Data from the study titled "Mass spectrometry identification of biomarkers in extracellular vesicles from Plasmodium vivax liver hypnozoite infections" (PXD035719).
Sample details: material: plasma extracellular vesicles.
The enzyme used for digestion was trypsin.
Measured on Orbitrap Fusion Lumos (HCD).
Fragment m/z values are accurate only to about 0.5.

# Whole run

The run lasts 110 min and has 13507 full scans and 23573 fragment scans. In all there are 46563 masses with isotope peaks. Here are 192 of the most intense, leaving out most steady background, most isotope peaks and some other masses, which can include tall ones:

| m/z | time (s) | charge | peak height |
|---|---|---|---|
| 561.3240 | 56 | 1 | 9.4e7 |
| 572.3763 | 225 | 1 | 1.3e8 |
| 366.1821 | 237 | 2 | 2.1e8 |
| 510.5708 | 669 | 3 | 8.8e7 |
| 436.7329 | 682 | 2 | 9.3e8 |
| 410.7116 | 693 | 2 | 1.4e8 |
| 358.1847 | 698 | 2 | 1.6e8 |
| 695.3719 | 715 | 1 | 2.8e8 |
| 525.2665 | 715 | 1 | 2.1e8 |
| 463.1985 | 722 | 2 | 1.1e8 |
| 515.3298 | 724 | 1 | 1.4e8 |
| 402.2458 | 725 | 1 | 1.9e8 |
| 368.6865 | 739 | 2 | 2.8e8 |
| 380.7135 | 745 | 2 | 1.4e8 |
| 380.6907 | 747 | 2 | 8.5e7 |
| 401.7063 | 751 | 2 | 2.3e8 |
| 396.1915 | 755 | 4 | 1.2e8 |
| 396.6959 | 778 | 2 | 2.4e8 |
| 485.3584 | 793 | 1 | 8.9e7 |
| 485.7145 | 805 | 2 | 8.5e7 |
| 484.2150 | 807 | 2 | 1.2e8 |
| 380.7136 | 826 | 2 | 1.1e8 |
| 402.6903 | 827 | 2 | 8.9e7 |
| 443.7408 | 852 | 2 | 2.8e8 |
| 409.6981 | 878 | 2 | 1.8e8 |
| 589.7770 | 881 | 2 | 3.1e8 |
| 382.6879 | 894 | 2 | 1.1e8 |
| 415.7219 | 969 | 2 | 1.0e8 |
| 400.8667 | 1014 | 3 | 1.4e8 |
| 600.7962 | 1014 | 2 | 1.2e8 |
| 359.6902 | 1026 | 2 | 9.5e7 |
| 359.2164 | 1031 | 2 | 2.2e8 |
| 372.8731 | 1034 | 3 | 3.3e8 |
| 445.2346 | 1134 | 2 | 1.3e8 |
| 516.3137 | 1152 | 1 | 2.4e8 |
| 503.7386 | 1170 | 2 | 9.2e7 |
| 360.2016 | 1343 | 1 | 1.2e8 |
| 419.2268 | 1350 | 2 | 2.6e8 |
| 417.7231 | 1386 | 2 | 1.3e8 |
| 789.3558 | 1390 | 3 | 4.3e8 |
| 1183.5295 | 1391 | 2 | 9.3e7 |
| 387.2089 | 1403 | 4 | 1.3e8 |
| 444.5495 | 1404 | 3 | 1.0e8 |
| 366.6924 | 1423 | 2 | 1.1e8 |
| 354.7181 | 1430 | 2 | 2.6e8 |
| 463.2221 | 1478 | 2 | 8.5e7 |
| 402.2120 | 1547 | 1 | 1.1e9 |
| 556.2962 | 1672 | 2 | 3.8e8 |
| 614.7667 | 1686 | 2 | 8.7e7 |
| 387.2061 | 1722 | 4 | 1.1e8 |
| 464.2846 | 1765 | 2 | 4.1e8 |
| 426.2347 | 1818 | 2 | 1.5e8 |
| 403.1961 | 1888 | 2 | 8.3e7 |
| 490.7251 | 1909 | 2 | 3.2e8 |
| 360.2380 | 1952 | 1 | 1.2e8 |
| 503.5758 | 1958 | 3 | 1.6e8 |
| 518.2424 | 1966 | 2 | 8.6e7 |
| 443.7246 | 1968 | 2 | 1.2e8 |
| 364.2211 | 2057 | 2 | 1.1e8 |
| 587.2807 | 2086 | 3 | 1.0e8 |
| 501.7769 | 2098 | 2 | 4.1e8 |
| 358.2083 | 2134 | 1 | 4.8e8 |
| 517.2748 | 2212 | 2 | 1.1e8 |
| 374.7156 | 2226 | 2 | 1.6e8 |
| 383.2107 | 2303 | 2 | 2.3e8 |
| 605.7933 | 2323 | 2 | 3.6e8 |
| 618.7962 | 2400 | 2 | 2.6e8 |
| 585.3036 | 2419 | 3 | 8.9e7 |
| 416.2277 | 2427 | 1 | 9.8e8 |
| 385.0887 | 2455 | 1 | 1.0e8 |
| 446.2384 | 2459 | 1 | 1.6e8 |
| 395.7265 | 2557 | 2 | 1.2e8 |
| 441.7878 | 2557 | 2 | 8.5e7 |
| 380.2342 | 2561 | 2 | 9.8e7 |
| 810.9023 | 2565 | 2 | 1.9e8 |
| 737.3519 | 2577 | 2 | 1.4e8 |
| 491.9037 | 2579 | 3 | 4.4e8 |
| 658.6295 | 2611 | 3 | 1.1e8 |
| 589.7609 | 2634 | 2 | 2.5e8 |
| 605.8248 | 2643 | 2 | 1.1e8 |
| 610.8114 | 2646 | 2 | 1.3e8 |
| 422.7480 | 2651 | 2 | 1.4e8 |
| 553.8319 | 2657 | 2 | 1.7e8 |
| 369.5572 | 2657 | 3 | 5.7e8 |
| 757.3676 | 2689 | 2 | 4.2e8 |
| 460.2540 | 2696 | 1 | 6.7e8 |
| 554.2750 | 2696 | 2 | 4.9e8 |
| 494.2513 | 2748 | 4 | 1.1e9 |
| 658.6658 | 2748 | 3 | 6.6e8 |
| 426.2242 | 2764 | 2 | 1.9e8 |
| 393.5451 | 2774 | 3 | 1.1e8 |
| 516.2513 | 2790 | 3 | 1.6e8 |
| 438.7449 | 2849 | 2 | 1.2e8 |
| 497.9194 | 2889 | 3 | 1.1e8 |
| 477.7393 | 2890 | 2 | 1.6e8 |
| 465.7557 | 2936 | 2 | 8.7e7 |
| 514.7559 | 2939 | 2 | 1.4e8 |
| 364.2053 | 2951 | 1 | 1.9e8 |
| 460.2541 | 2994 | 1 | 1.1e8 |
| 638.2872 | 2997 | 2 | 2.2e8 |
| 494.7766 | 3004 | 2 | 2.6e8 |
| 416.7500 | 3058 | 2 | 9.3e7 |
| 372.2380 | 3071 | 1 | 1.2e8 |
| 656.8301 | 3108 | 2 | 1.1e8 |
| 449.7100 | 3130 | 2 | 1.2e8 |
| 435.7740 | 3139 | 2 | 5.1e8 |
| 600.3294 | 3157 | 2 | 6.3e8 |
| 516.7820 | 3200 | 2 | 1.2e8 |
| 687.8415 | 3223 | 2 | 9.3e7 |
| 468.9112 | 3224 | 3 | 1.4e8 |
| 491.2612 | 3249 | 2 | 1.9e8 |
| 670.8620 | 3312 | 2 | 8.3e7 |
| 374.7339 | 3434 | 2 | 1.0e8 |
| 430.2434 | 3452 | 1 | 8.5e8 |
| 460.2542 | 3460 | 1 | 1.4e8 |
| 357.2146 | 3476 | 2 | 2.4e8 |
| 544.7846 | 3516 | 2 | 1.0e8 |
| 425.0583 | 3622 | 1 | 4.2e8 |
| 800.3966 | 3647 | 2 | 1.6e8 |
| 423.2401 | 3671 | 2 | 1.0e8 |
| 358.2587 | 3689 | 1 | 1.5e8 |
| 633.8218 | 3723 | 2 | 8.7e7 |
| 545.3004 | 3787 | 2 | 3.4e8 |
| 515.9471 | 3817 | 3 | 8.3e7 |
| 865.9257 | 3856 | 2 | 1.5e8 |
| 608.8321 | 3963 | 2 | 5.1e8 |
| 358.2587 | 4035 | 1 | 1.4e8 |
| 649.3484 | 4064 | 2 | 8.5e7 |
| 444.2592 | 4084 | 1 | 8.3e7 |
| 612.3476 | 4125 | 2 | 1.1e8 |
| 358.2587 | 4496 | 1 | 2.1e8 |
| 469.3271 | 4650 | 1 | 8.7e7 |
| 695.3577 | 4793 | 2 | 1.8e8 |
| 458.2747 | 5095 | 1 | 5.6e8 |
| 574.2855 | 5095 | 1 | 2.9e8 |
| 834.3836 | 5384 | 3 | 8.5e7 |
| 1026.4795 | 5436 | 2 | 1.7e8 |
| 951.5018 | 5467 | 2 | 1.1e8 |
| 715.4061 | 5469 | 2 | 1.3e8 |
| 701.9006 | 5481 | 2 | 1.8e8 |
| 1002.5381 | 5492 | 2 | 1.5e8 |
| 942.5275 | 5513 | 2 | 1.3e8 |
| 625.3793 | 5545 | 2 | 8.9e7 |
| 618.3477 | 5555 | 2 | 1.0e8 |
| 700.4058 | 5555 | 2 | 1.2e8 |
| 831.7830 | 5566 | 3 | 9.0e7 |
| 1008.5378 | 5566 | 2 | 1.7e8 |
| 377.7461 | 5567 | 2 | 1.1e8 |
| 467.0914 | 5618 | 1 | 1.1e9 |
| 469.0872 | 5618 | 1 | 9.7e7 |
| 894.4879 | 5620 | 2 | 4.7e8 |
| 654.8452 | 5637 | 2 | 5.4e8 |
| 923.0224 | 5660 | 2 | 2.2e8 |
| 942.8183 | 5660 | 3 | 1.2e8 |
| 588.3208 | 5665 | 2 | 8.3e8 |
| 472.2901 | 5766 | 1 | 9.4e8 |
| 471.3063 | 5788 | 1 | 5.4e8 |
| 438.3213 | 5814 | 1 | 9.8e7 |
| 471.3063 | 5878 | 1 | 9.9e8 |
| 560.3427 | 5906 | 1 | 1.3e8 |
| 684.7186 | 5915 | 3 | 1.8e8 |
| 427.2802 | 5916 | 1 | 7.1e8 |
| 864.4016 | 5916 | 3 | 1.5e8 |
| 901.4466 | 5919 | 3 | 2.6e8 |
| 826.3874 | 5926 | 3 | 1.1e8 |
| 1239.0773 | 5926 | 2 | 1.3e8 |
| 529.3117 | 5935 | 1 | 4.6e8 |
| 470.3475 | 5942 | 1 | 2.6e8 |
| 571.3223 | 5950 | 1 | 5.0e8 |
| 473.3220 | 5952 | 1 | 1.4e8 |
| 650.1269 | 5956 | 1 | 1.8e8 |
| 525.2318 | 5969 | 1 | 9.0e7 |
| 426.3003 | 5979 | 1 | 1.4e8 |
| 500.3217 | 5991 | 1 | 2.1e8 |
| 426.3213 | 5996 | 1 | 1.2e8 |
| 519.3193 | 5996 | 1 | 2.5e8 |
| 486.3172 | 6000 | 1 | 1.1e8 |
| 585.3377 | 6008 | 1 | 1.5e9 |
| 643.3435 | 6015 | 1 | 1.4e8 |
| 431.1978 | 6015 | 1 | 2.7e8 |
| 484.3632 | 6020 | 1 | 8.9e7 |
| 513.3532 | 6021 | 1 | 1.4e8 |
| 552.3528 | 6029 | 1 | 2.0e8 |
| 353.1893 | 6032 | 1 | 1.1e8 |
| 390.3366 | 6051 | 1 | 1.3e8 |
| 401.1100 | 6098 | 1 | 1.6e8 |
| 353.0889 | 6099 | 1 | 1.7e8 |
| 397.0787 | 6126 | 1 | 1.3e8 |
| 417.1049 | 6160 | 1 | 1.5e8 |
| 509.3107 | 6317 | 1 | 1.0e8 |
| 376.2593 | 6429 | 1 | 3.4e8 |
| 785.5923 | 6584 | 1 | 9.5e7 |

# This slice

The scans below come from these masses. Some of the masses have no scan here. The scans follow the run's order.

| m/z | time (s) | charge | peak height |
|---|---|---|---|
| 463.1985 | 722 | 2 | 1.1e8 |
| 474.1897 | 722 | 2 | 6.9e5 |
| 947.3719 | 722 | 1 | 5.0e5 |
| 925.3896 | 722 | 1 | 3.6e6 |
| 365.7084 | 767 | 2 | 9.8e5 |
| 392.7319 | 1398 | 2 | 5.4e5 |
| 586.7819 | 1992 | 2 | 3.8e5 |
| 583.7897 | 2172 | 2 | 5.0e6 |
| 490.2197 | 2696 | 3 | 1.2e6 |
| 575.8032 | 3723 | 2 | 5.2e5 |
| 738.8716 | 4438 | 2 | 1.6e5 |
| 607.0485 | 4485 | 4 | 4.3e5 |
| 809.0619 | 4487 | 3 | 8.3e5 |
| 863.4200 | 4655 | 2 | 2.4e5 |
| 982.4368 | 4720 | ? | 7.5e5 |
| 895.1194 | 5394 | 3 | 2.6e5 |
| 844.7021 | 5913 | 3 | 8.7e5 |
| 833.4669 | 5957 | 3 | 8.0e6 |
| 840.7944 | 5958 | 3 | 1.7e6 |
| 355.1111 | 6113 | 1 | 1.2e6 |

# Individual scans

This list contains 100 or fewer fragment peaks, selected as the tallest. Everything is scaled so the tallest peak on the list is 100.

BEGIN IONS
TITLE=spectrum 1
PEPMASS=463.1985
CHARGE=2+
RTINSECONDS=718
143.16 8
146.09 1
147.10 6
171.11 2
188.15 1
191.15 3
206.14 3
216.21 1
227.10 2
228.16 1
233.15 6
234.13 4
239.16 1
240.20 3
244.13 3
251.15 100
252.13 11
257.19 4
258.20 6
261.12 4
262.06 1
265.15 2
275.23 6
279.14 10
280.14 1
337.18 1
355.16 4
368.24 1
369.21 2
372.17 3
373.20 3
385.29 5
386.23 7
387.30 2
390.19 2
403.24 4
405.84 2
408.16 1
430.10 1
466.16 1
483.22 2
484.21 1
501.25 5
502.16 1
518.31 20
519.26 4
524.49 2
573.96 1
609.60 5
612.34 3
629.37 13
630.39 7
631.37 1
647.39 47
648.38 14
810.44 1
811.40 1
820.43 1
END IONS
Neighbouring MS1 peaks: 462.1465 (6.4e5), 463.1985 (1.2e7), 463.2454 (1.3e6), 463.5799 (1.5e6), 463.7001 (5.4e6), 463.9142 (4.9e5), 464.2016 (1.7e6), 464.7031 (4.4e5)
Peak annotations: a2 (251.15); y5 (647.39); y4 (518.31); y5 M+1 (648.38); y5-H2O (629.37); b2 (279.14); y3-NH3 (386.23); y2-NH3 (258.20); y2 (275.23); y1 (147.10); y4-NH3 (501.25); y3-H2O (385.29); y4 M+1 (519.26); y2-H2O (257.19); y3 (403.24); b2-H2O (261.12); y6++ (405.84); b3-H2O (390.19); y3-NH3 M+1 (387.30); y4-NH3 M+1 (502.16)
Best match: DYEDQQK
Posterior probability: 99%

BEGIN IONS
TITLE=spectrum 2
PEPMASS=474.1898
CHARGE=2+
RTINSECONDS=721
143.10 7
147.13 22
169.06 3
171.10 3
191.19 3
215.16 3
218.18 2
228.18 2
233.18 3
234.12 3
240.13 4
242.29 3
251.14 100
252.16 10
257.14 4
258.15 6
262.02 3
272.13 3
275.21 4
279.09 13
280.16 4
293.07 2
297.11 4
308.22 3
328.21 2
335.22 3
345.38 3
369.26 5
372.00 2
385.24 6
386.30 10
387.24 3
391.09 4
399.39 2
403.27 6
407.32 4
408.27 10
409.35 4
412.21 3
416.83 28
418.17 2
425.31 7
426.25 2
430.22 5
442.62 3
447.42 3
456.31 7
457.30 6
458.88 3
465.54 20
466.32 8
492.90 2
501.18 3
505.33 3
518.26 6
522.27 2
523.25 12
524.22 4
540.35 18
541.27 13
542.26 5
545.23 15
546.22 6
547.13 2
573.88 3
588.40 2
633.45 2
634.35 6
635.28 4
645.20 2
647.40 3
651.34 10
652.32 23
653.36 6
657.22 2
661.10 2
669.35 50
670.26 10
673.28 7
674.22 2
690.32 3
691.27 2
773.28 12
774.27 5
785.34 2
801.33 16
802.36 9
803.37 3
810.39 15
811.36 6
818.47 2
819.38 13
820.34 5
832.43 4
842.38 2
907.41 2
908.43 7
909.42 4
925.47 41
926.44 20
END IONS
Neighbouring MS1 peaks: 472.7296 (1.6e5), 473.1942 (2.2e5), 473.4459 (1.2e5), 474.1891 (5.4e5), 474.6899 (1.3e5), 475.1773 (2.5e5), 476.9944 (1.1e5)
Relative to scan 1, this peptide measures about 21.98 Da heavier. The peaks in common include scan 1's b2, y1, y2 and y3. Moved by the same mass, divided by the ion's charge: scan 1's y4 to 540.35, y5 to 669.35, y6++ to 416.83.
Peak annotations: a2 (251.14); y5 (669.35); y6++ (416.83); y5-NH3 (652.32); y1 (147.13); parent-H2O++ (465.54); y4 (540.35); b6 (801.33); b4 (545.23); b2 (279.09); a6 (773.28); y4-NH3 (523.25); y5-H2O (651.34); y5 M+1 (670.26); b3 (408.27); y3-NH3 (386.30); b6 M+1 (802.36); b5 (673.28); y3 (403.27); y3-H2O (385.24); y5-NH3 M+1 (653.36); b4 M+1 (546.22); y2-NH3 (258.15); y2 (275.21); y6 (832.43); y4-NH3 M+1 (524.22); y3-NH3 M+1 (387.24); y4-H2O (522.27); b5 M+1 (674.22)
Best match: DYEDQQK, carrying a sodium ion in place of a proton (+21.982 Da) at an undetermined site
Posterior probability: 90%

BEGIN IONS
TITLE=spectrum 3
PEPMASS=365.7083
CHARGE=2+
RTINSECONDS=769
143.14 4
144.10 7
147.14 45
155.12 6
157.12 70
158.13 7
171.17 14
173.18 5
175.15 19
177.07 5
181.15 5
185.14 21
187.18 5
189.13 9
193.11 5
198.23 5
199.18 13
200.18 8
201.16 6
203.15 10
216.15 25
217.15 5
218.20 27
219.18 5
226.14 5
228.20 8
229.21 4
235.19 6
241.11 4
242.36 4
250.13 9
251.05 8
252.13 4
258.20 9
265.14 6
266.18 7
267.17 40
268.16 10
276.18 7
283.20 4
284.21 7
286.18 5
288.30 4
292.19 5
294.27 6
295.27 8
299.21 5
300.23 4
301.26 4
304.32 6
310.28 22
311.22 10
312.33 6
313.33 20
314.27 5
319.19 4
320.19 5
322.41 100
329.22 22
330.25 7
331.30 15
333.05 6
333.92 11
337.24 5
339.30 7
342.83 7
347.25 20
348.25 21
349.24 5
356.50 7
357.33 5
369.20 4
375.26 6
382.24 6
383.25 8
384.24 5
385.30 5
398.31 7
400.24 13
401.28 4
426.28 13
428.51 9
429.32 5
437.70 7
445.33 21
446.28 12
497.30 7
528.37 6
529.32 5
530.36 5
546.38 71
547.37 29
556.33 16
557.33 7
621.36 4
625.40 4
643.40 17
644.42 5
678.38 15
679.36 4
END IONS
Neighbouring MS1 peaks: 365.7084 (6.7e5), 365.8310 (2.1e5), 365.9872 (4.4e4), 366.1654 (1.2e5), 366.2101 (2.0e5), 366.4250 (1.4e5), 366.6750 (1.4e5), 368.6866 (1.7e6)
Peak annotations: y6++ (322.41); y5 (546.38); a2 (157.12); y1 (147.14); y5 M+1 (547.37); y2 (218.20); b2 (185.14); y4 (445.33); y3-H2O or y6-H2O++ (313.33); y6 (643.40); a6 (556.33); y3 (331.30); b4 (400.24); a3 (258.20); b4-H2O (382.24); y5-H2O (528.37); y6 M+1 (644.42); b3 (286.18); b4 M+1 (401.28); y6-H2O (625.40)
Best match: SPTNLAK
Posterior probability: 90%

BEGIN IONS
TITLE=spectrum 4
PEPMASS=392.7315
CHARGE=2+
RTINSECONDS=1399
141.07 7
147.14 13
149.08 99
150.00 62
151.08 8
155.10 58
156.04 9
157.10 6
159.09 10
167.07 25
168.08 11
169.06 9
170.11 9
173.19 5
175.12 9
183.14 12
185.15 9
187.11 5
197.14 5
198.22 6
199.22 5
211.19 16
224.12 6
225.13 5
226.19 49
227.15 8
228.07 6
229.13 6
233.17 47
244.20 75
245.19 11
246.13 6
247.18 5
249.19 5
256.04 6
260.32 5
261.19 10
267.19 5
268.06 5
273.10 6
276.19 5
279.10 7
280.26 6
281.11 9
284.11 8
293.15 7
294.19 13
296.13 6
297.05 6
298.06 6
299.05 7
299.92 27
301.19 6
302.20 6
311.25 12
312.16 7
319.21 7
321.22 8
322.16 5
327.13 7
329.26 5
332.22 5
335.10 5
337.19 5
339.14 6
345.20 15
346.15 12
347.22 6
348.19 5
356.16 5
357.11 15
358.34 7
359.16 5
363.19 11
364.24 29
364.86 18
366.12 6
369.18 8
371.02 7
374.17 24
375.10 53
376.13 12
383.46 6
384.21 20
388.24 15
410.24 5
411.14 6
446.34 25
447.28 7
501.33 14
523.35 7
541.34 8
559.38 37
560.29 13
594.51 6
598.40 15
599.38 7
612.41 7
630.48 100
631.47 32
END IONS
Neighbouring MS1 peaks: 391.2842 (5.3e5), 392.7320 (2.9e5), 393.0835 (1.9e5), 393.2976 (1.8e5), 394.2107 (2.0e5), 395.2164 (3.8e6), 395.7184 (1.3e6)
Peak annotations: y6 (630.48); y2 (244.20); b2 (155.10); b3 (226.19); y5 (559.38); y6 M+1 (631.47); y7++ (364.24); y4 (446.34); y3 (345.20); y1 (147.14); y5 M+1 (560.29); b4-H2O (321.22); b6-H2O (523.35); y4 M+1 (447.28); y6-H2O (612.41); a3 (198.22); b4 (339.14)
Best match: GPALTTPK
Posterior probability: 99%

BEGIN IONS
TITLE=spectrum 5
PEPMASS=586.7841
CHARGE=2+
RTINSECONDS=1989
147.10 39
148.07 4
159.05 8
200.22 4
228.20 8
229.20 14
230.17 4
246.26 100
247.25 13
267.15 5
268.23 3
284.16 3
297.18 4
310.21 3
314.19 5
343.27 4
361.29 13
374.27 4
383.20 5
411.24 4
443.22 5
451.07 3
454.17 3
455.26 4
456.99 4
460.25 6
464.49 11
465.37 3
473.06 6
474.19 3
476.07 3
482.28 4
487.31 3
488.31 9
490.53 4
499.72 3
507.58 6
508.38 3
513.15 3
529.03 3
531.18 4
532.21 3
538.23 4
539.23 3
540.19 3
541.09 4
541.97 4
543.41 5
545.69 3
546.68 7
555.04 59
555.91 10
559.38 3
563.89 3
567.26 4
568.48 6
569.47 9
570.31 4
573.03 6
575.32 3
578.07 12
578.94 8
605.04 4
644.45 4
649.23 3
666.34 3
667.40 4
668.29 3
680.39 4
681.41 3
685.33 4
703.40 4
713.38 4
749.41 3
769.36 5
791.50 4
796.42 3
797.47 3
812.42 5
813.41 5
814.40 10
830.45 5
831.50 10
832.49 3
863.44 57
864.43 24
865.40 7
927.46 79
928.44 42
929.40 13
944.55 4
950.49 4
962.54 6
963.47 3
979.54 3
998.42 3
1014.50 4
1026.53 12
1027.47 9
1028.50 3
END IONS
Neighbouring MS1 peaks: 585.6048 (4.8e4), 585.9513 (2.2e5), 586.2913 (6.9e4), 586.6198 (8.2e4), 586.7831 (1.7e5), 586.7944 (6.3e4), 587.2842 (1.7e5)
Peak annotations: -
Best match: not identified

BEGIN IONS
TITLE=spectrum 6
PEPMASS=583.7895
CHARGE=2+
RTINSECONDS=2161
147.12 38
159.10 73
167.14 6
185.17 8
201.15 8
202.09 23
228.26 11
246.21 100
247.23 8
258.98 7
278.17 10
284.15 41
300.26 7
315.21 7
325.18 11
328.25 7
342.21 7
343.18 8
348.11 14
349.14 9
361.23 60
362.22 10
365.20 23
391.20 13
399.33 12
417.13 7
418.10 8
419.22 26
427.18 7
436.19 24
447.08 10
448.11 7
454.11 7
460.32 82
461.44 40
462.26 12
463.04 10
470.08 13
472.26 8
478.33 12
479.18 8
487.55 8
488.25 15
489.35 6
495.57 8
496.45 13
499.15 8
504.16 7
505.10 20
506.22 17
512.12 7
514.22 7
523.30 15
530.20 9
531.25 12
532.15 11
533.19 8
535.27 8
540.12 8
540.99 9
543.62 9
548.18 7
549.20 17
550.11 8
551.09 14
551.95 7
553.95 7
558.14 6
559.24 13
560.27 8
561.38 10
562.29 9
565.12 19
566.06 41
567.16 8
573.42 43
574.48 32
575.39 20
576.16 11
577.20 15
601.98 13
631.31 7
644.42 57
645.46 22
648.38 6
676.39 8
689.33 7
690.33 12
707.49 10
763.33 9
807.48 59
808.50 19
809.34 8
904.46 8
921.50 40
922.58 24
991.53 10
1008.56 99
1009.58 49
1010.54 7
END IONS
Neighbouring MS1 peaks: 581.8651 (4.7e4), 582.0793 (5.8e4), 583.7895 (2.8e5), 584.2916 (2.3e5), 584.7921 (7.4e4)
Peak annotations: y2 (246.21); y9 (1008.56); y4 (460.32); b2 (159.10); y3 (361.23); y7 (807.48); y6 (644.42); y9 M+1 (1009.58); y5 (573.42); y8 (921.50); y1 (147.12); y8 M+1 (922.58); y6 M+1 (645.46); y7 M+1 (808.50); b6-NH3 (577.20); b5 (523.30); b7-NH3 (690.33); y2-H2O or b3-H2O (228.26); y9-NH3 (991.53); y3 M+1 (362.22); b4-H2O (342.21); b7-H2O (689.33)
Best match: SASNM[+31.9898]AIVDVK
Posterior probability: 90%

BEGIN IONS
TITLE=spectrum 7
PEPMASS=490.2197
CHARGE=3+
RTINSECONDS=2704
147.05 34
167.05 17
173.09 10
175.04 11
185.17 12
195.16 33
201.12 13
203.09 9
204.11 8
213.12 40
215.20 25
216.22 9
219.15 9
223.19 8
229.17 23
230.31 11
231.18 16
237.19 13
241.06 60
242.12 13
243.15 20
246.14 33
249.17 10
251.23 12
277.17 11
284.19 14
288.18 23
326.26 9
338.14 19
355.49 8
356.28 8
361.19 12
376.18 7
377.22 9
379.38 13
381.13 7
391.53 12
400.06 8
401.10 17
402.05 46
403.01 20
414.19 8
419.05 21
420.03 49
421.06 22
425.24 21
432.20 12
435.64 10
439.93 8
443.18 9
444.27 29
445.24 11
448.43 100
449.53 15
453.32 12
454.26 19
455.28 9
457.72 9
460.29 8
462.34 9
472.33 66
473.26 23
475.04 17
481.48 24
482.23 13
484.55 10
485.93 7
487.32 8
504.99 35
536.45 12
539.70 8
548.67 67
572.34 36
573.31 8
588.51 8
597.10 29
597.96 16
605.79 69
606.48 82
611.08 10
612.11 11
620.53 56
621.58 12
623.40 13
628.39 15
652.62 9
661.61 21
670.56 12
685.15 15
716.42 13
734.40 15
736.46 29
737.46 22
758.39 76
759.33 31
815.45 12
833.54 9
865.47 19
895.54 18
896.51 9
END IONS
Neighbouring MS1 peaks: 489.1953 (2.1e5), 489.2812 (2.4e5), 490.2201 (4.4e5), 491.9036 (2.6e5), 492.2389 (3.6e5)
Peak annotations: y7++ (448.43); y6 (758.39); y10++ (605.79); y9++ (548.67); y5 (572.34); y8++ (504.99); y6 M+1 (759.33); y4 (444.27); y3 (288.18); y7 (895.54); a2 or b4++ (231.18); y11++ (670.56); y4 M+1 (445.24); parent-H2O+++ (484.55); b4-H2O (443.18); y7 M+1 (896.51); y5 M+1 (573.31)
Best match: EEDSLHWQRPGD
Posterior probability: 99%

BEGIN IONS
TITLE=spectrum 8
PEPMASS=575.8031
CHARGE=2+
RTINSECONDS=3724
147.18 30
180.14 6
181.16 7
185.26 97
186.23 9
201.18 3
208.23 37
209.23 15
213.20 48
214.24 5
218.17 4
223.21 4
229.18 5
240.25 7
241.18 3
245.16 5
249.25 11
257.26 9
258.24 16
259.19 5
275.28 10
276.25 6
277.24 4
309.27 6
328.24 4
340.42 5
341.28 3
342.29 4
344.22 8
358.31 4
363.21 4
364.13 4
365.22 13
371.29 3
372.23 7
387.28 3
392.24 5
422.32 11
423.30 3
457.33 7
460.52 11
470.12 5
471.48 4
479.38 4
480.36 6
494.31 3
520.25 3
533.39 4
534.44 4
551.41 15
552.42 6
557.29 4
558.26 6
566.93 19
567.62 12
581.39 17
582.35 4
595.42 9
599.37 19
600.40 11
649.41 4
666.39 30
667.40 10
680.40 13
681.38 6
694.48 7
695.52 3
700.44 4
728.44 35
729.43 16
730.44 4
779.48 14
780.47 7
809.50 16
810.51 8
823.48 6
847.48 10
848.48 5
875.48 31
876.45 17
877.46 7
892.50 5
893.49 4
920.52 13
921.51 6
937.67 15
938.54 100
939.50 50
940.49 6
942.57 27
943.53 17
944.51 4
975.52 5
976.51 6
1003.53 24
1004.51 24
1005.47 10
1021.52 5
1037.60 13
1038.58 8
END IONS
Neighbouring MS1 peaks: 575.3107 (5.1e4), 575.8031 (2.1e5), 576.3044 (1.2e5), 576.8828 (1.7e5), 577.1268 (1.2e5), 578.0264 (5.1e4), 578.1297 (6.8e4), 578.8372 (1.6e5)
Peak annotations: y7 (938.54); a2 (185.26); y7 M+1 (939.50); b2 (213.20); y1 (147.18); b8 (1004.51); parent-H2O++ (566.93); b6 (729.43); y6 (809.50); y4 (551.41); y8 (1037.60); y7-H2O (920.52); y5 (680.40); y3 (422.32); b5 (600.40); b8 M+1 (1005.47); y6 M+1 (810.51); y8 M+1 (1038.58); y4 M+1 (552.42); y5 M+1 (681.38); b6 M+1 (730.44); b3 (342.29); y4-H2O (533.39); y3 M+1 (423.30)
Best match: IVEEEEKFK
Posterior probability: 98%

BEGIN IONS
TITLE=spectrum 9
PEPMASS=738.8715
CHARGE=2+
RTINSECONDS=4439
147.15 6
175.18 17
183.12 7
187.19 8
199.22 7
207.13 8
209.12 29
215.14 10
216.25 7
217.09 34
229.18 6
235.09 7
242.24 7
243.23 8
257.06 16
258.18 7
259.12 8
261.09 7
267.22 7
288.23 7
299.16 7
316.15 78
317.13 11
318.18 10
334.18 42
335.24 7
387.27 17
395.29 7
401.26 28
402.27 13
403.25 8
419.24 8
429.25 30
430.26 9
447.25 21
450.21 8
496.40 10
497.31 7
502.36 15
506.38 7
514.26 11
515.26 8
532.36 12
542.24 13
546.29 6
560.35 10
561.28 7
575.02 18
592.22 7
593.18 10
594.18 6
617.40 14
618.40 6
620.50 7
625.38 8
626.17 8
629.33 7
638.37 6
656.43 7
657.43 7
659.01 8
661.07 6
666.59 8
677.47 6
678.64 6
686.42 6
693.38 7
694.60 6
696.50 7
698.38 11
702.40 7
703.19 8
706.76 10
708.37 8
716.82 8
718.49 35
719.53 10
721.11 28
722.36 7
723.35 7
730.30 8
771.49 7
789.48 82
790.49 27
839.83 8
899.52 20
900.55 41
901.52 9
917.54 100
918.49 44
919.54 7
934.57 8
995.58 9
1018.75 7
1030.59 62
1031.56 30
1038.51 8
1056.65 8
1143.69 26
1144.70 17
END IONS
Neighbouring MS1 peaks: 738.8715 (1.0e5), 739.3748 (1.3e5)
Peak annotations: y8 (917.54); y7 (789.48); b3-H2O (316.15); y9 (1030.59); y8 M+1 (918.49); b3 (334.18); y6 (718.49); b4-H2O (429.25); y9 M+1 (1031.56); y7 M+1 (790.49); y10 (1143.69); b4 (447.25); y8-H2O (899.52); y3 (387.27); y10 M+1 (1144.70); y1 (175.18); y4 (502.36); y5 (617.40); b5-H2O (542.24); a5 (532.36); b5 (560.35); y6 M+1 (719.53); b4-H2O M+1 (430.26); a4 (419.24); b2 (187.19); y7++ (395.29); y2 (288.23); y7-H2O (771.49); y5 M+1 (618.40)
Best match: EGM[+15.9949]LLQATDDVLR
Posterior probability: 99%

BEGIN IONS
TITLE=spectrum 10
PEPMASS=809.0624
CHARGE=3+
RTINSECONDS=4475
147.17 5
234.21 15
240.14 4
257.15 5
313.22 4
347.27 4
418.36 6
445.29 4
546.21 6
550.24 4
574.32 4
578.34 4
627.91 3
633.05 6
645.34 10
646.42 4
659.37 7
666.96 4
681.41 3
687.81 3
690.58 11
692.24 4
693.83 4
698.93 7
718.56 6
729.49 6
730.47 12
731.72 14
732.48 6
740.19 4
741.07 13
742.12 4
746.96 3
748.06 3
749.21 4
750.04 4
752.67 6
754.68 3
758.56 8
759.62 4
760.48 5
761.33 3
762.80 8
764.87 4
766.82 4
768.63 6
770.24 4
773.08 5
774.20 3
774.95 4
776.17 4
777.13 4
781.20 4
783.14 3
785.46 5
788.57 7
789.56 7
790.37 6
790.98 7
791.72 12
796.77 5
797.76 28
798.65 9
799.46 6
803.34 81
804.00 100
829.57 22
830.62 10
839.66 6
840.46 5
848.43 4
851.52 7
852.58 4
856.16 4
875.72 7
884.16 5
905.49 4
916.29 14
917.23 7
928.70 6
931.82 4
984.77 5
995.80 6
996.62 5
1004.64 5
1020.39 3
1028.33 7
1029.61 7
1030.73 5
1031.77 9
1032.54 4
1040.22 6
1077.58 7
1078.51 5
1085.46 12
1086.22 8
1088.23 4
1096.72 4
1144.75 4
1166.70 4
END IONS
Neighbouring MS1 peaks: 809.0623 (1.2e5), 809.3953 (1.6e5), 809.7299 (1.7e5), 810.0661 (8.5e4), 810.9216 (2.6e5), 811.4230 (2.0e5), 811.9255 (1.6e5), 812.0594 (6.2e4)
Peak annotations: parent-H2O+++ (803.34); y8 (829.57); y2 (234.21); y18++ (916.29); y7 (730.47); y21++ (1085.46); y8 M+1 (830.62); y6 (659.37); y10 (1029.61); y4 (418.36); y9 (928.70); b2 (257.15); y10 M+1 (1030.73); y1 (147.17); y3 (347.27); y11 (1166.70)
Best match: QQNSHGGFSSTQDTVVALQALSK + a sodium ion in place of a proton (+21.982 Da) (site open)
Posterior probability: 90%

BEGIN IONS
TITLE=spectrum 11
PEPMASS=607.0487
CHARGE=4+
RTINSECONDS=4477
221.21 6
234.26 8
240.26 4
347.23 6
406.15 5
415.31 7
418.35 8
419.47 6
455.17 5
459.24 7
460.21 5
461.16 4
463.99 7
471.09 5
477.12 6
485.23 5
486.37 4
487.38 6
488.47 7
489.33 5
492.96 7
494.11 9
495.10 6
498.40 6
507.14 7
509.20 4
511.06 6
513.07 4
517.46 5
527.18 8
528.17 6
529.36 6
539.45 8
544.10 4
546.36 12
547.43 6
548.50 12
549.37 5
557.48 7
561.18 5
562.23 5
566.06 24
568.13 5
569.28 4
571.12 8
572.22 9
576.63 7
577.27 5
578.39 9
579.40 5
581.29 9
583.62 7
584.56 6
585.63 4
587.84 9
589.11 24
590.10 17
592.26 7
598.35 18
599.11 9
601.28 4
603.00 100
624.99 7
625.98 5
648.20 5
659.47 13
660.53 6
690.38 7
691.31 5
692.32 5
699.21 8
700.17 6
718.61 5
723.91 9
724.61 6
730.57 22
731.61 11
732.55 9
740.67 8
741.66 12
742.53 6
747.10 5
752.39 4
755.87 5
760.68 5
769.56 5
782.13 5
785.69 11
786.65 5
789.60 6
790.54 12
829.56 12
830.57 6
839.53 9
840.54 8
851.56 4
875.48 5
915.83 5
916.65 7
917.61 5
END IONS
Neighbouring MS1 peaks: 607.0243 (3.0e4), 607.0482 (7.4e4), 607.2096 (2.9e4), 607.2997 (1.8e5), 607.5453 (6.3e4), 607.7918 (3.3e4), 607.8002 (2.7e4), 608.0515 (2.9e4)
Same neutral mass as scan 10, at another charge and at about the same time. Shared peaks include scan 10's y2, y3, y4, y6, y7 and y8.
Peak annotations: parent-H2O++++ (603.00); y7 (730.57); y6 (659.47); y5 (546.36); y8 (829.56); y7 M+1 (731.61); y15++ (785.69); y21+++ (723.91); y2 (234.26); y4 (418.35); y8 M+1 (830.57); y6 M+1 (660.53); y3 (347.23)
Best match: QQNSHGGFSSTQDTVVALQALSK plus a sodium ion in place of a proton (+21.982 Da), site not determined
Posterior probability: 90%

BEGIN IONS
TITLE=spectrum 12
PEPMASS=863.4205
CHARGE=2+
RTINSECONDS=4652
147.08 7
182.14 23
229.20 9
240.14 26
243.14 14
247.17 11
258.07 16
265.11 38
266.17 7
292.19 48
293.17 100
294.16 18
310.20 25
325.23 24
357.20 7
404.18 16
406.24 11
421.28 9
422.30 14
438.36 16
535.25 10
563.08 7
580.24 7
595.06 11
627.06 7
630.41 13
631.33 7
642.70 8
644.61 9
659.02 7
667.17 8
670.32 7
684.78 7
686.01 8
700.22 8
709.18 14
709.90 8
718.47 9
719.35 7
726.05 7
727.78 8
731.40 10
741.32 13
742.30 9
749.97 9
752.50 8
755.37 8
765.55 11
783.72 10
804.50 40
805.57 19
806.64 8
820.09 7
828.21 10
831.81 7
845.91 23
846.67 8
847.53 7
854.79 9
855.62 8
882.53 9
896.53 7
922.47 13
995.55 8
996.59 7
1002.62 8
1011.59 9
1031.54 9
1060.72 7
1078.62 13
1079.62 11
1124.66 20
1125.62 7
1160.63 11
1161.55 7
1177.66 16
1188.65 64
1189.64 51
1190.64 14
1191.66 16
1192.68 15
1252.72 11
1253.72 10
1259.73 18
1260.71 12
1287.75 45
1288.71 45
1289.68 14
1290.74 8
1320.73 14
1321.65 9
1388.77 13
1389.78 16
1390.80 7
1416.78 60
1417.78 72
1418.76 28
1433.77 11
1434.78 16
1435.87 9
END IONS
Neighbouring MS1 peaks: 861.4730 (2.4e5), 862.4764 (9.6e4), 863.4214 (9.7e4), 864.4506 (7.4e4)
Peak annotations: b2 (293.17); b10 (1188.65); b12 (1416.78); b10 M+1 (1189.64); y2-H2O (292.19); b11 M+1 (1288.71); b11 (1287.75); b6 (804.50); a2 (265.11); y2 (310.20); y1 (182.14); b6 M+1 (805.57); a11 (1259.73); y10 (1191.66); y11 (1320.73); a12 (1388.77); b5-H2O (630.41); y8 (922.47); y9 (1078.62); y12 (1433.77); a10 (1160.63); b3 (406.24); b4 (535.25); y11 M+1 (1321.65); b8 (1002.62)
Best match: YELELRPTGEVEQY
Posterior probability: 99%

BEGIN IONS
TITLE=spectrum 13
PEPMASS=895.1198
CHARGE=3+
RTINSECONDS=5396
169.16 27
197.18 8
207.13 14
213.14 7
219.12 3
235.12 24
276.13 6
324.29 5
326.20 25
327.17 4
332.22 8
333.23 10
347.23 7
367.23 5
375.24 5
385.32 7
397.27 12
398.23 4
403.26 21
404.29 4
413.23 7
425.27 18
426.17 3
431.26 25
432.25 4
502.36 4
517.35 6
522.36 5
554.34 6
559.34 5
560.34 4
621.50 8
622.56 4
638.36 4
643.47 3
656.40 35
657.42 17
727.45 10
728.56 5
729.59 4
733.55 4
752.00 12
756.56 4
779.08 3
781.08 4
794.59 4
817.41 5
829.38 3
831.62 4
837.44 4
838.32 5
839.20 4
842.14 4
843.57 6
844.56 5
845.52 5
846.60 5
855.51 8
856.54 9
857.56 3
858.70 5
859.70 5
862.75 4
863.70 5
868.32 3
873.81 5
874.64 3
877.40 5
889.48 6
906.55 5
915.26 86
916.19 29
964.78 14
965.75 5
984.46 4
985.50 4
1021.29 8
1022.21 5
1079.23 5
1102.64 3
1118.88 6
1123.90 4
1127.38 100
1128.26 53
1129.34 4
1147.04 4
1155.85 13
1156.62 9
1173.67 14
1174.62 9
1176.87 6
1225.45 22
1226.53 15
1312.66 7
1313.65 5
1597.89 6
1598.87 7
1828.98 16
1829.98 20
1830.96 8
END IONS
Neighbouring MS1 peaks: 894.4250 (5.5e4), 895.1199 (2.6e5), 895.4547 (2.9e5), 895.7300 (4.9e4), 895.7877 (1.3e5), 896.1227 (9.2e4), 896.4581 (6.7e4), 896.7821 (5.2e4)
Peak annotations: y20++ (1127.38); y16++ (915.26); y5 (656.40); b4 (431.26); b2 (235.12); y22++ (1225.45); a4 (403.26); y16 M+1 (1829.98); y5 M+1 (657.42); y16 (1828.98); y17++ (964.78); a2 (207.13); y20+++ (752.00); y6 (727.45); y2 (333.23); y7 (856.54); b8 (855.51); b3 (332.22); y18++ (1021.29); b4-H2O (413.23); y11 (1312.66); y21++ (1176.87); y4 (559.34); y6 M+1 (728.56); y11 M+1 (1313.65); b8-H2O (837.44); b4 M+1 (432.25); y5-H2O (638.36); y8 (984.46); b21-H2O++ (1102.64)
Best match: M[+15.9949]SPVPDLVPGSFKSQLQEAPPEWK
Posterior probability: 99%

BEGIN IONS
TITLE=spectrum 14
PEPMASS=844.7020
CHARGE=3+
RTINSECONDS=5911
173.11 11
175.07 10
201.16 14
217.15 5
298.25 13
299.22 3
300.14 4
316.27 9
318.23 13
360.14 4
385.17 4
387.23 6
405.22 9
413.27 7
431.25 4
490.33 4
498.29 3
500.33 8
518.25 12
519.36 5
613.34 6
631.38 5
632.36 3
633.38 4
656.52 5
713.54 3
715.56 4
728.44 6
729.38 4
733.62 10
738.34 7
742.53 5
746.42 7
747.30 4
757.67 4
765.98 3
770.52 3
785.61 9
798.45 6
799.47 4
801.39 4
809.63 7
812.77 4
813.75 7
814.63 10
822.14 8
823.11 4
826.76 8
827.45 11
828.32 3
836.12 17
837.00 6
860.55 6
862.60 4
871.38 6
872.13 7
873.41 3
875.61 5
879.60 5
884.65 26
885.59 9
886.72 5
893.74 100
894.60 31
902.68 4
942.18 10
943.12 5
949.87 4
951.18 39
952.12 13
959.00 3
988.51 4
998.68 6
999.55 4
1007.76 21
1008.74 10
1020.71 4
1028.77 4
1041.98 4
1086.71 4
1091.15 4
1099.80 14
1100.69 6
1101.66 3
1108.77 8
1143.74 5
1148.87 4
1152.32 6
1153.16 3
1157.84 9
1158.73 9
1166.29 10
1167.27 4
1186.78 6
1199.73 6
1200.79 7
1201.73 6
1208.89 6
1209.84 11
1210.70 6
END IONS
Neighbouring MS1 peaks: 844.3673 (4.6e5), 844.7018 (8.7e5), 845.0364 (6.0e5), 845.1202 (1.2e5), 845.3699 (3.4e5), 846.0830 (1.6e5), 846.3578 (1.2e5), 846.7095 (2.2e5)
Peak annotations: y8 or b15++ (893.74); b16++ (951.18); y2-H2O (201.16); y5 or b4 (518.25); b20++ (1157.84); y4 (405.22); y7 (746.42); y6 (631.38); y7 M+1 (747.30)
Best match: SWEDPNTETTEFSDFDLLDALS
Posterior probability: 90%

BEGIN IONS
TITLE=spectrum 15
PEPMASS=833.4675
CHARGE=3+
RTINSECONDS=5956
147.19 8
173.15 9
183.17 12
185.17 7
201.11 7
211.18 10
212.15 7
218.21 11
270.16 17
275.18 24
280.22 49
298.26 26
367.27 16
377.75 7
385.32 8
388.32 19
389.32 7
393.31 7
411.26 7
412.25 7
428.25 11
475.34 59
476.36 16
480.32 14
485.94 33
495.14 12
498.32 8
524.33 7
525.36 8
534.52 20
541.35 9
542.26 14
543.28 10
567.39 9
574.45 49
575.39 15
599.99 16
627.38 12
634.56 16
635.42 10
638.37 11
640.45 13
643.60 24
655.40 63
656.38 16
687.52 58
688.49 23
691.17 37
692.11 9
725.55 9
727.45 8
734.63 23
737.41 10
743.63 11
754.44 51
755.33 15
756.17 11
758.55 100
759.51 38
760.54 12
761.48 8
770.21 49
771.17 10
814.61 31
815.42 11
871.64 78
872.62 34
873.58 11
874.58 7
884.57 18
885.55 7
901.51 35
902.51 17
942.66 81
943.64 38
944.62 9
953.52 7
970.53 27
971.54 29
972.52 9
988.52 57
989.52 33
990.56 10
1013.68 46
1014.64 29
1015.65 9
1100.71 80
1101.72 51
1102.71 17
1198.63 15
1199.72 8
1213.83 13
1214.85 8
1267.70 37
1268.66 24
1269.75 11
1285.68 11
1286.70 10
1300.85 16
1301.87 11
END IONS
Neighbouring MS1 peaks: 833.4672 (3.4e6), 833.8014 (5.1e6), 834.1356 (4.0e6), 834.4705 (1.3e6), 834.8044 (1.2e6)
Peak annotations: y8 (758.55); y10 (942.66); y12 (1100.71); y9 (871.64); b6 (655.40); y5 (475.34); y7 (687.52); b9 (988.52); y12 M+1 (1101.72); b7 (754.44); b15-H2O++ (770.21); y6 (574.45); y11 (1013.68); y8 M+1 (759.51); y10 M+1 (943.64); b13-H2O++ (691.17); b12-H2O (1267.70); b8 (901.51); y9 M+1 (872.62); b9 M+1 (989.52); b16++ (814.61); b9-NH3 (971.54); y11 M+1 (1014.64); b9-H2O (970.53); y3 (275.18); b12-H2O M+1 (1268.66); b12++ (643.60); y7 M+1 (688.49); b14-H2O++ (734.63); y4 (388.32); b8 M+1 (902.51); y5 M+1 (476.36); b6 M+1 (656.38); y14 (1300.85); b12-H2O++ (634.56); b11 (1198.63); b7 M+1 (755.33); y6 M+1 (575.39); b5 (542.26); y13 (1213.83); a6 (627.38); b14++ (743.63); b12 (1285.68); y2 (218.21); y14 M+1 (1301.87); b6-NH3 (638.37); b4 (428.25); b7-NH3 (737.41); b12 M+1 (1286.70); b9-NH3 M+1 (972.52); b11 M+1 (1199.72); y13 M+1 (1214.85); y1 (147.19); b5-H2O (524.33); b4-NH3 (411.26); b7++ (377.75); y4 M+1 (389.32); y2-NH3 (201.11)
Best match: NPDTNIVFSPLSISAALALVSLGAK
Posterior probability: 70%
Other contenders: NPDTNIVFSPLSISAALAIVSLGAK - 30%
The I/L forms fit the peaks equally well.

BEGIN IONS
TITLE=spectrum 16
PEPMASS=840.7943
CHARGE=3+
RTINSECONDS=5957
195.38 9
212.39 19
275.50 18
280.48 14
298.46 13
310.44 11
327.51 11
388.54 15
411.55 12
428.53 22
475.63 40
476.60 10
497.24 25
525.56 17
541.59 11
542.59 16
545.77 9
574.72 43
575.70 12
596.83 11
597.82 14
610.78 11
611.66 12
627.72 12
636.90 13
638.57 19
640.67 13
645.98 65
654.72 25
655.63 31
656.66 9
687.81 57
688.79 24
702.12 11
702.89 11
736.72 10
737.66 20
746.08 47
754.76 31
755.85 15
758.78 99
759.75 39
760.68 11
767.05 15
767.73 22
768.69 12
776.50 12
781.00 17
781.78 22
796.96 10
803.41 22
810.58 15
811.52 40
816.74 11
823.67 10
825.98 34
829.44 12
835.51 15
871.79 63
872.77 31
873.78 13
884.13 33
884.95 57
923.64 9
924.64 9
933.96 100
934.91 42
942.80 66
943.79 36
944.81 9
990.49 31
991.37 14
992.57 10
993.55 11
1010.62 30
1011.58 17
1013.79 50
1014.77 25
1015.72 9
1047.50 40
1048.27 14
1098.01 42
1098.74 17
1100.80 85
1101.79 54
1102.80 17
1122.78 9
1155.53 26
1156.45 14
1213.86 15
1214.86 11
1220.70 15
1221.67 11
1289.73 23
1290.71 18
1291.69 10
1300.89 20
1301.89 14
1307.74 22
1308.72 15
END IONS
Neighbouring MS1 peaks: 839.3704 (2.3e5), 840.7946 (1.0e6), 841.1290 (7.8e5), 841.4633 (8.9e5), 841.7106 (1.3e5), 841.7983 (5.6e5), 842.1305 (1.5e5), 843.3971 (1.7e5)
Peak annotations: -
Best match: unassigned

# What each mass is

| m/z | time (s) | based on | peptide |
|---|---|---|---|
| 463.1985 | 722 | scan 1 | DYEDQQK |
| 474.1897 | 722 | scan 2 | DYEDQQK, carrying a sodium ion in place of a proton (+21.982 Da) at an undetermined site |
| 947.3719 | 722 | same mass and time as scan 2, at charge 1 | DYEDQQK, carrying a sodium ion in place of a proton (+21.982 Da) at an undetermined site |
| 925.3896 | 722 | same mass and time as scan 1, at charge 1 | DYEDQQK |
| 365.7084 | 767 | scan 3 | SPTNLAK |
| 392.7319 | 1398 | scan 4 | GPALTTPK |
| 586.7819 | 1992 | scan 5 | unlabelled |
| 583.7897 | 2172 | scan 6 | SASNM[+31.9898]AIVDVK |
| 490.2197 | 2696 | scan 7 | EEDSLHWQRPGD |
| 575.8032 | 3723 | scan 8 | IVEEEEKFK |
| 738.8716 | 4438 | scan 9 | EGM[+15.9949]LLQATDDVLR |
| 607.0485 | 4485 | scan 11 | QQNSHGGFSSTQDTVVALQALSK with a sodium ion in place of a proton (+21.982 Da) (unlocalised) |
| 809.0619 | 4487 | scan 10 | QQNSHGGFSSTQDTVVALQALSK and a sodium ion in place of a proton (+21.982 Da), position not fixed by the fragments |
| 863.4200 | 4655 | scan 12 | YELELRPTGEVEQY |
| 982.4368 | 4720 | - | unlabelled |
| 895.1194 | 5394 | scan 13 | M[+15.9949]SPVPDLVPGSFKSQLQEAPPEWK |
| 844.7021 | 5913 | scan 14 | SWEDPNTETTEFSDFDLLDALS |
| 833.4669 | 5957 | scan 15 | NPDTNIVFSPLSISAALALVSLGAK (I or L uncertain) |
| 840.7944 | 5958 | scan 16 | unlabelled |
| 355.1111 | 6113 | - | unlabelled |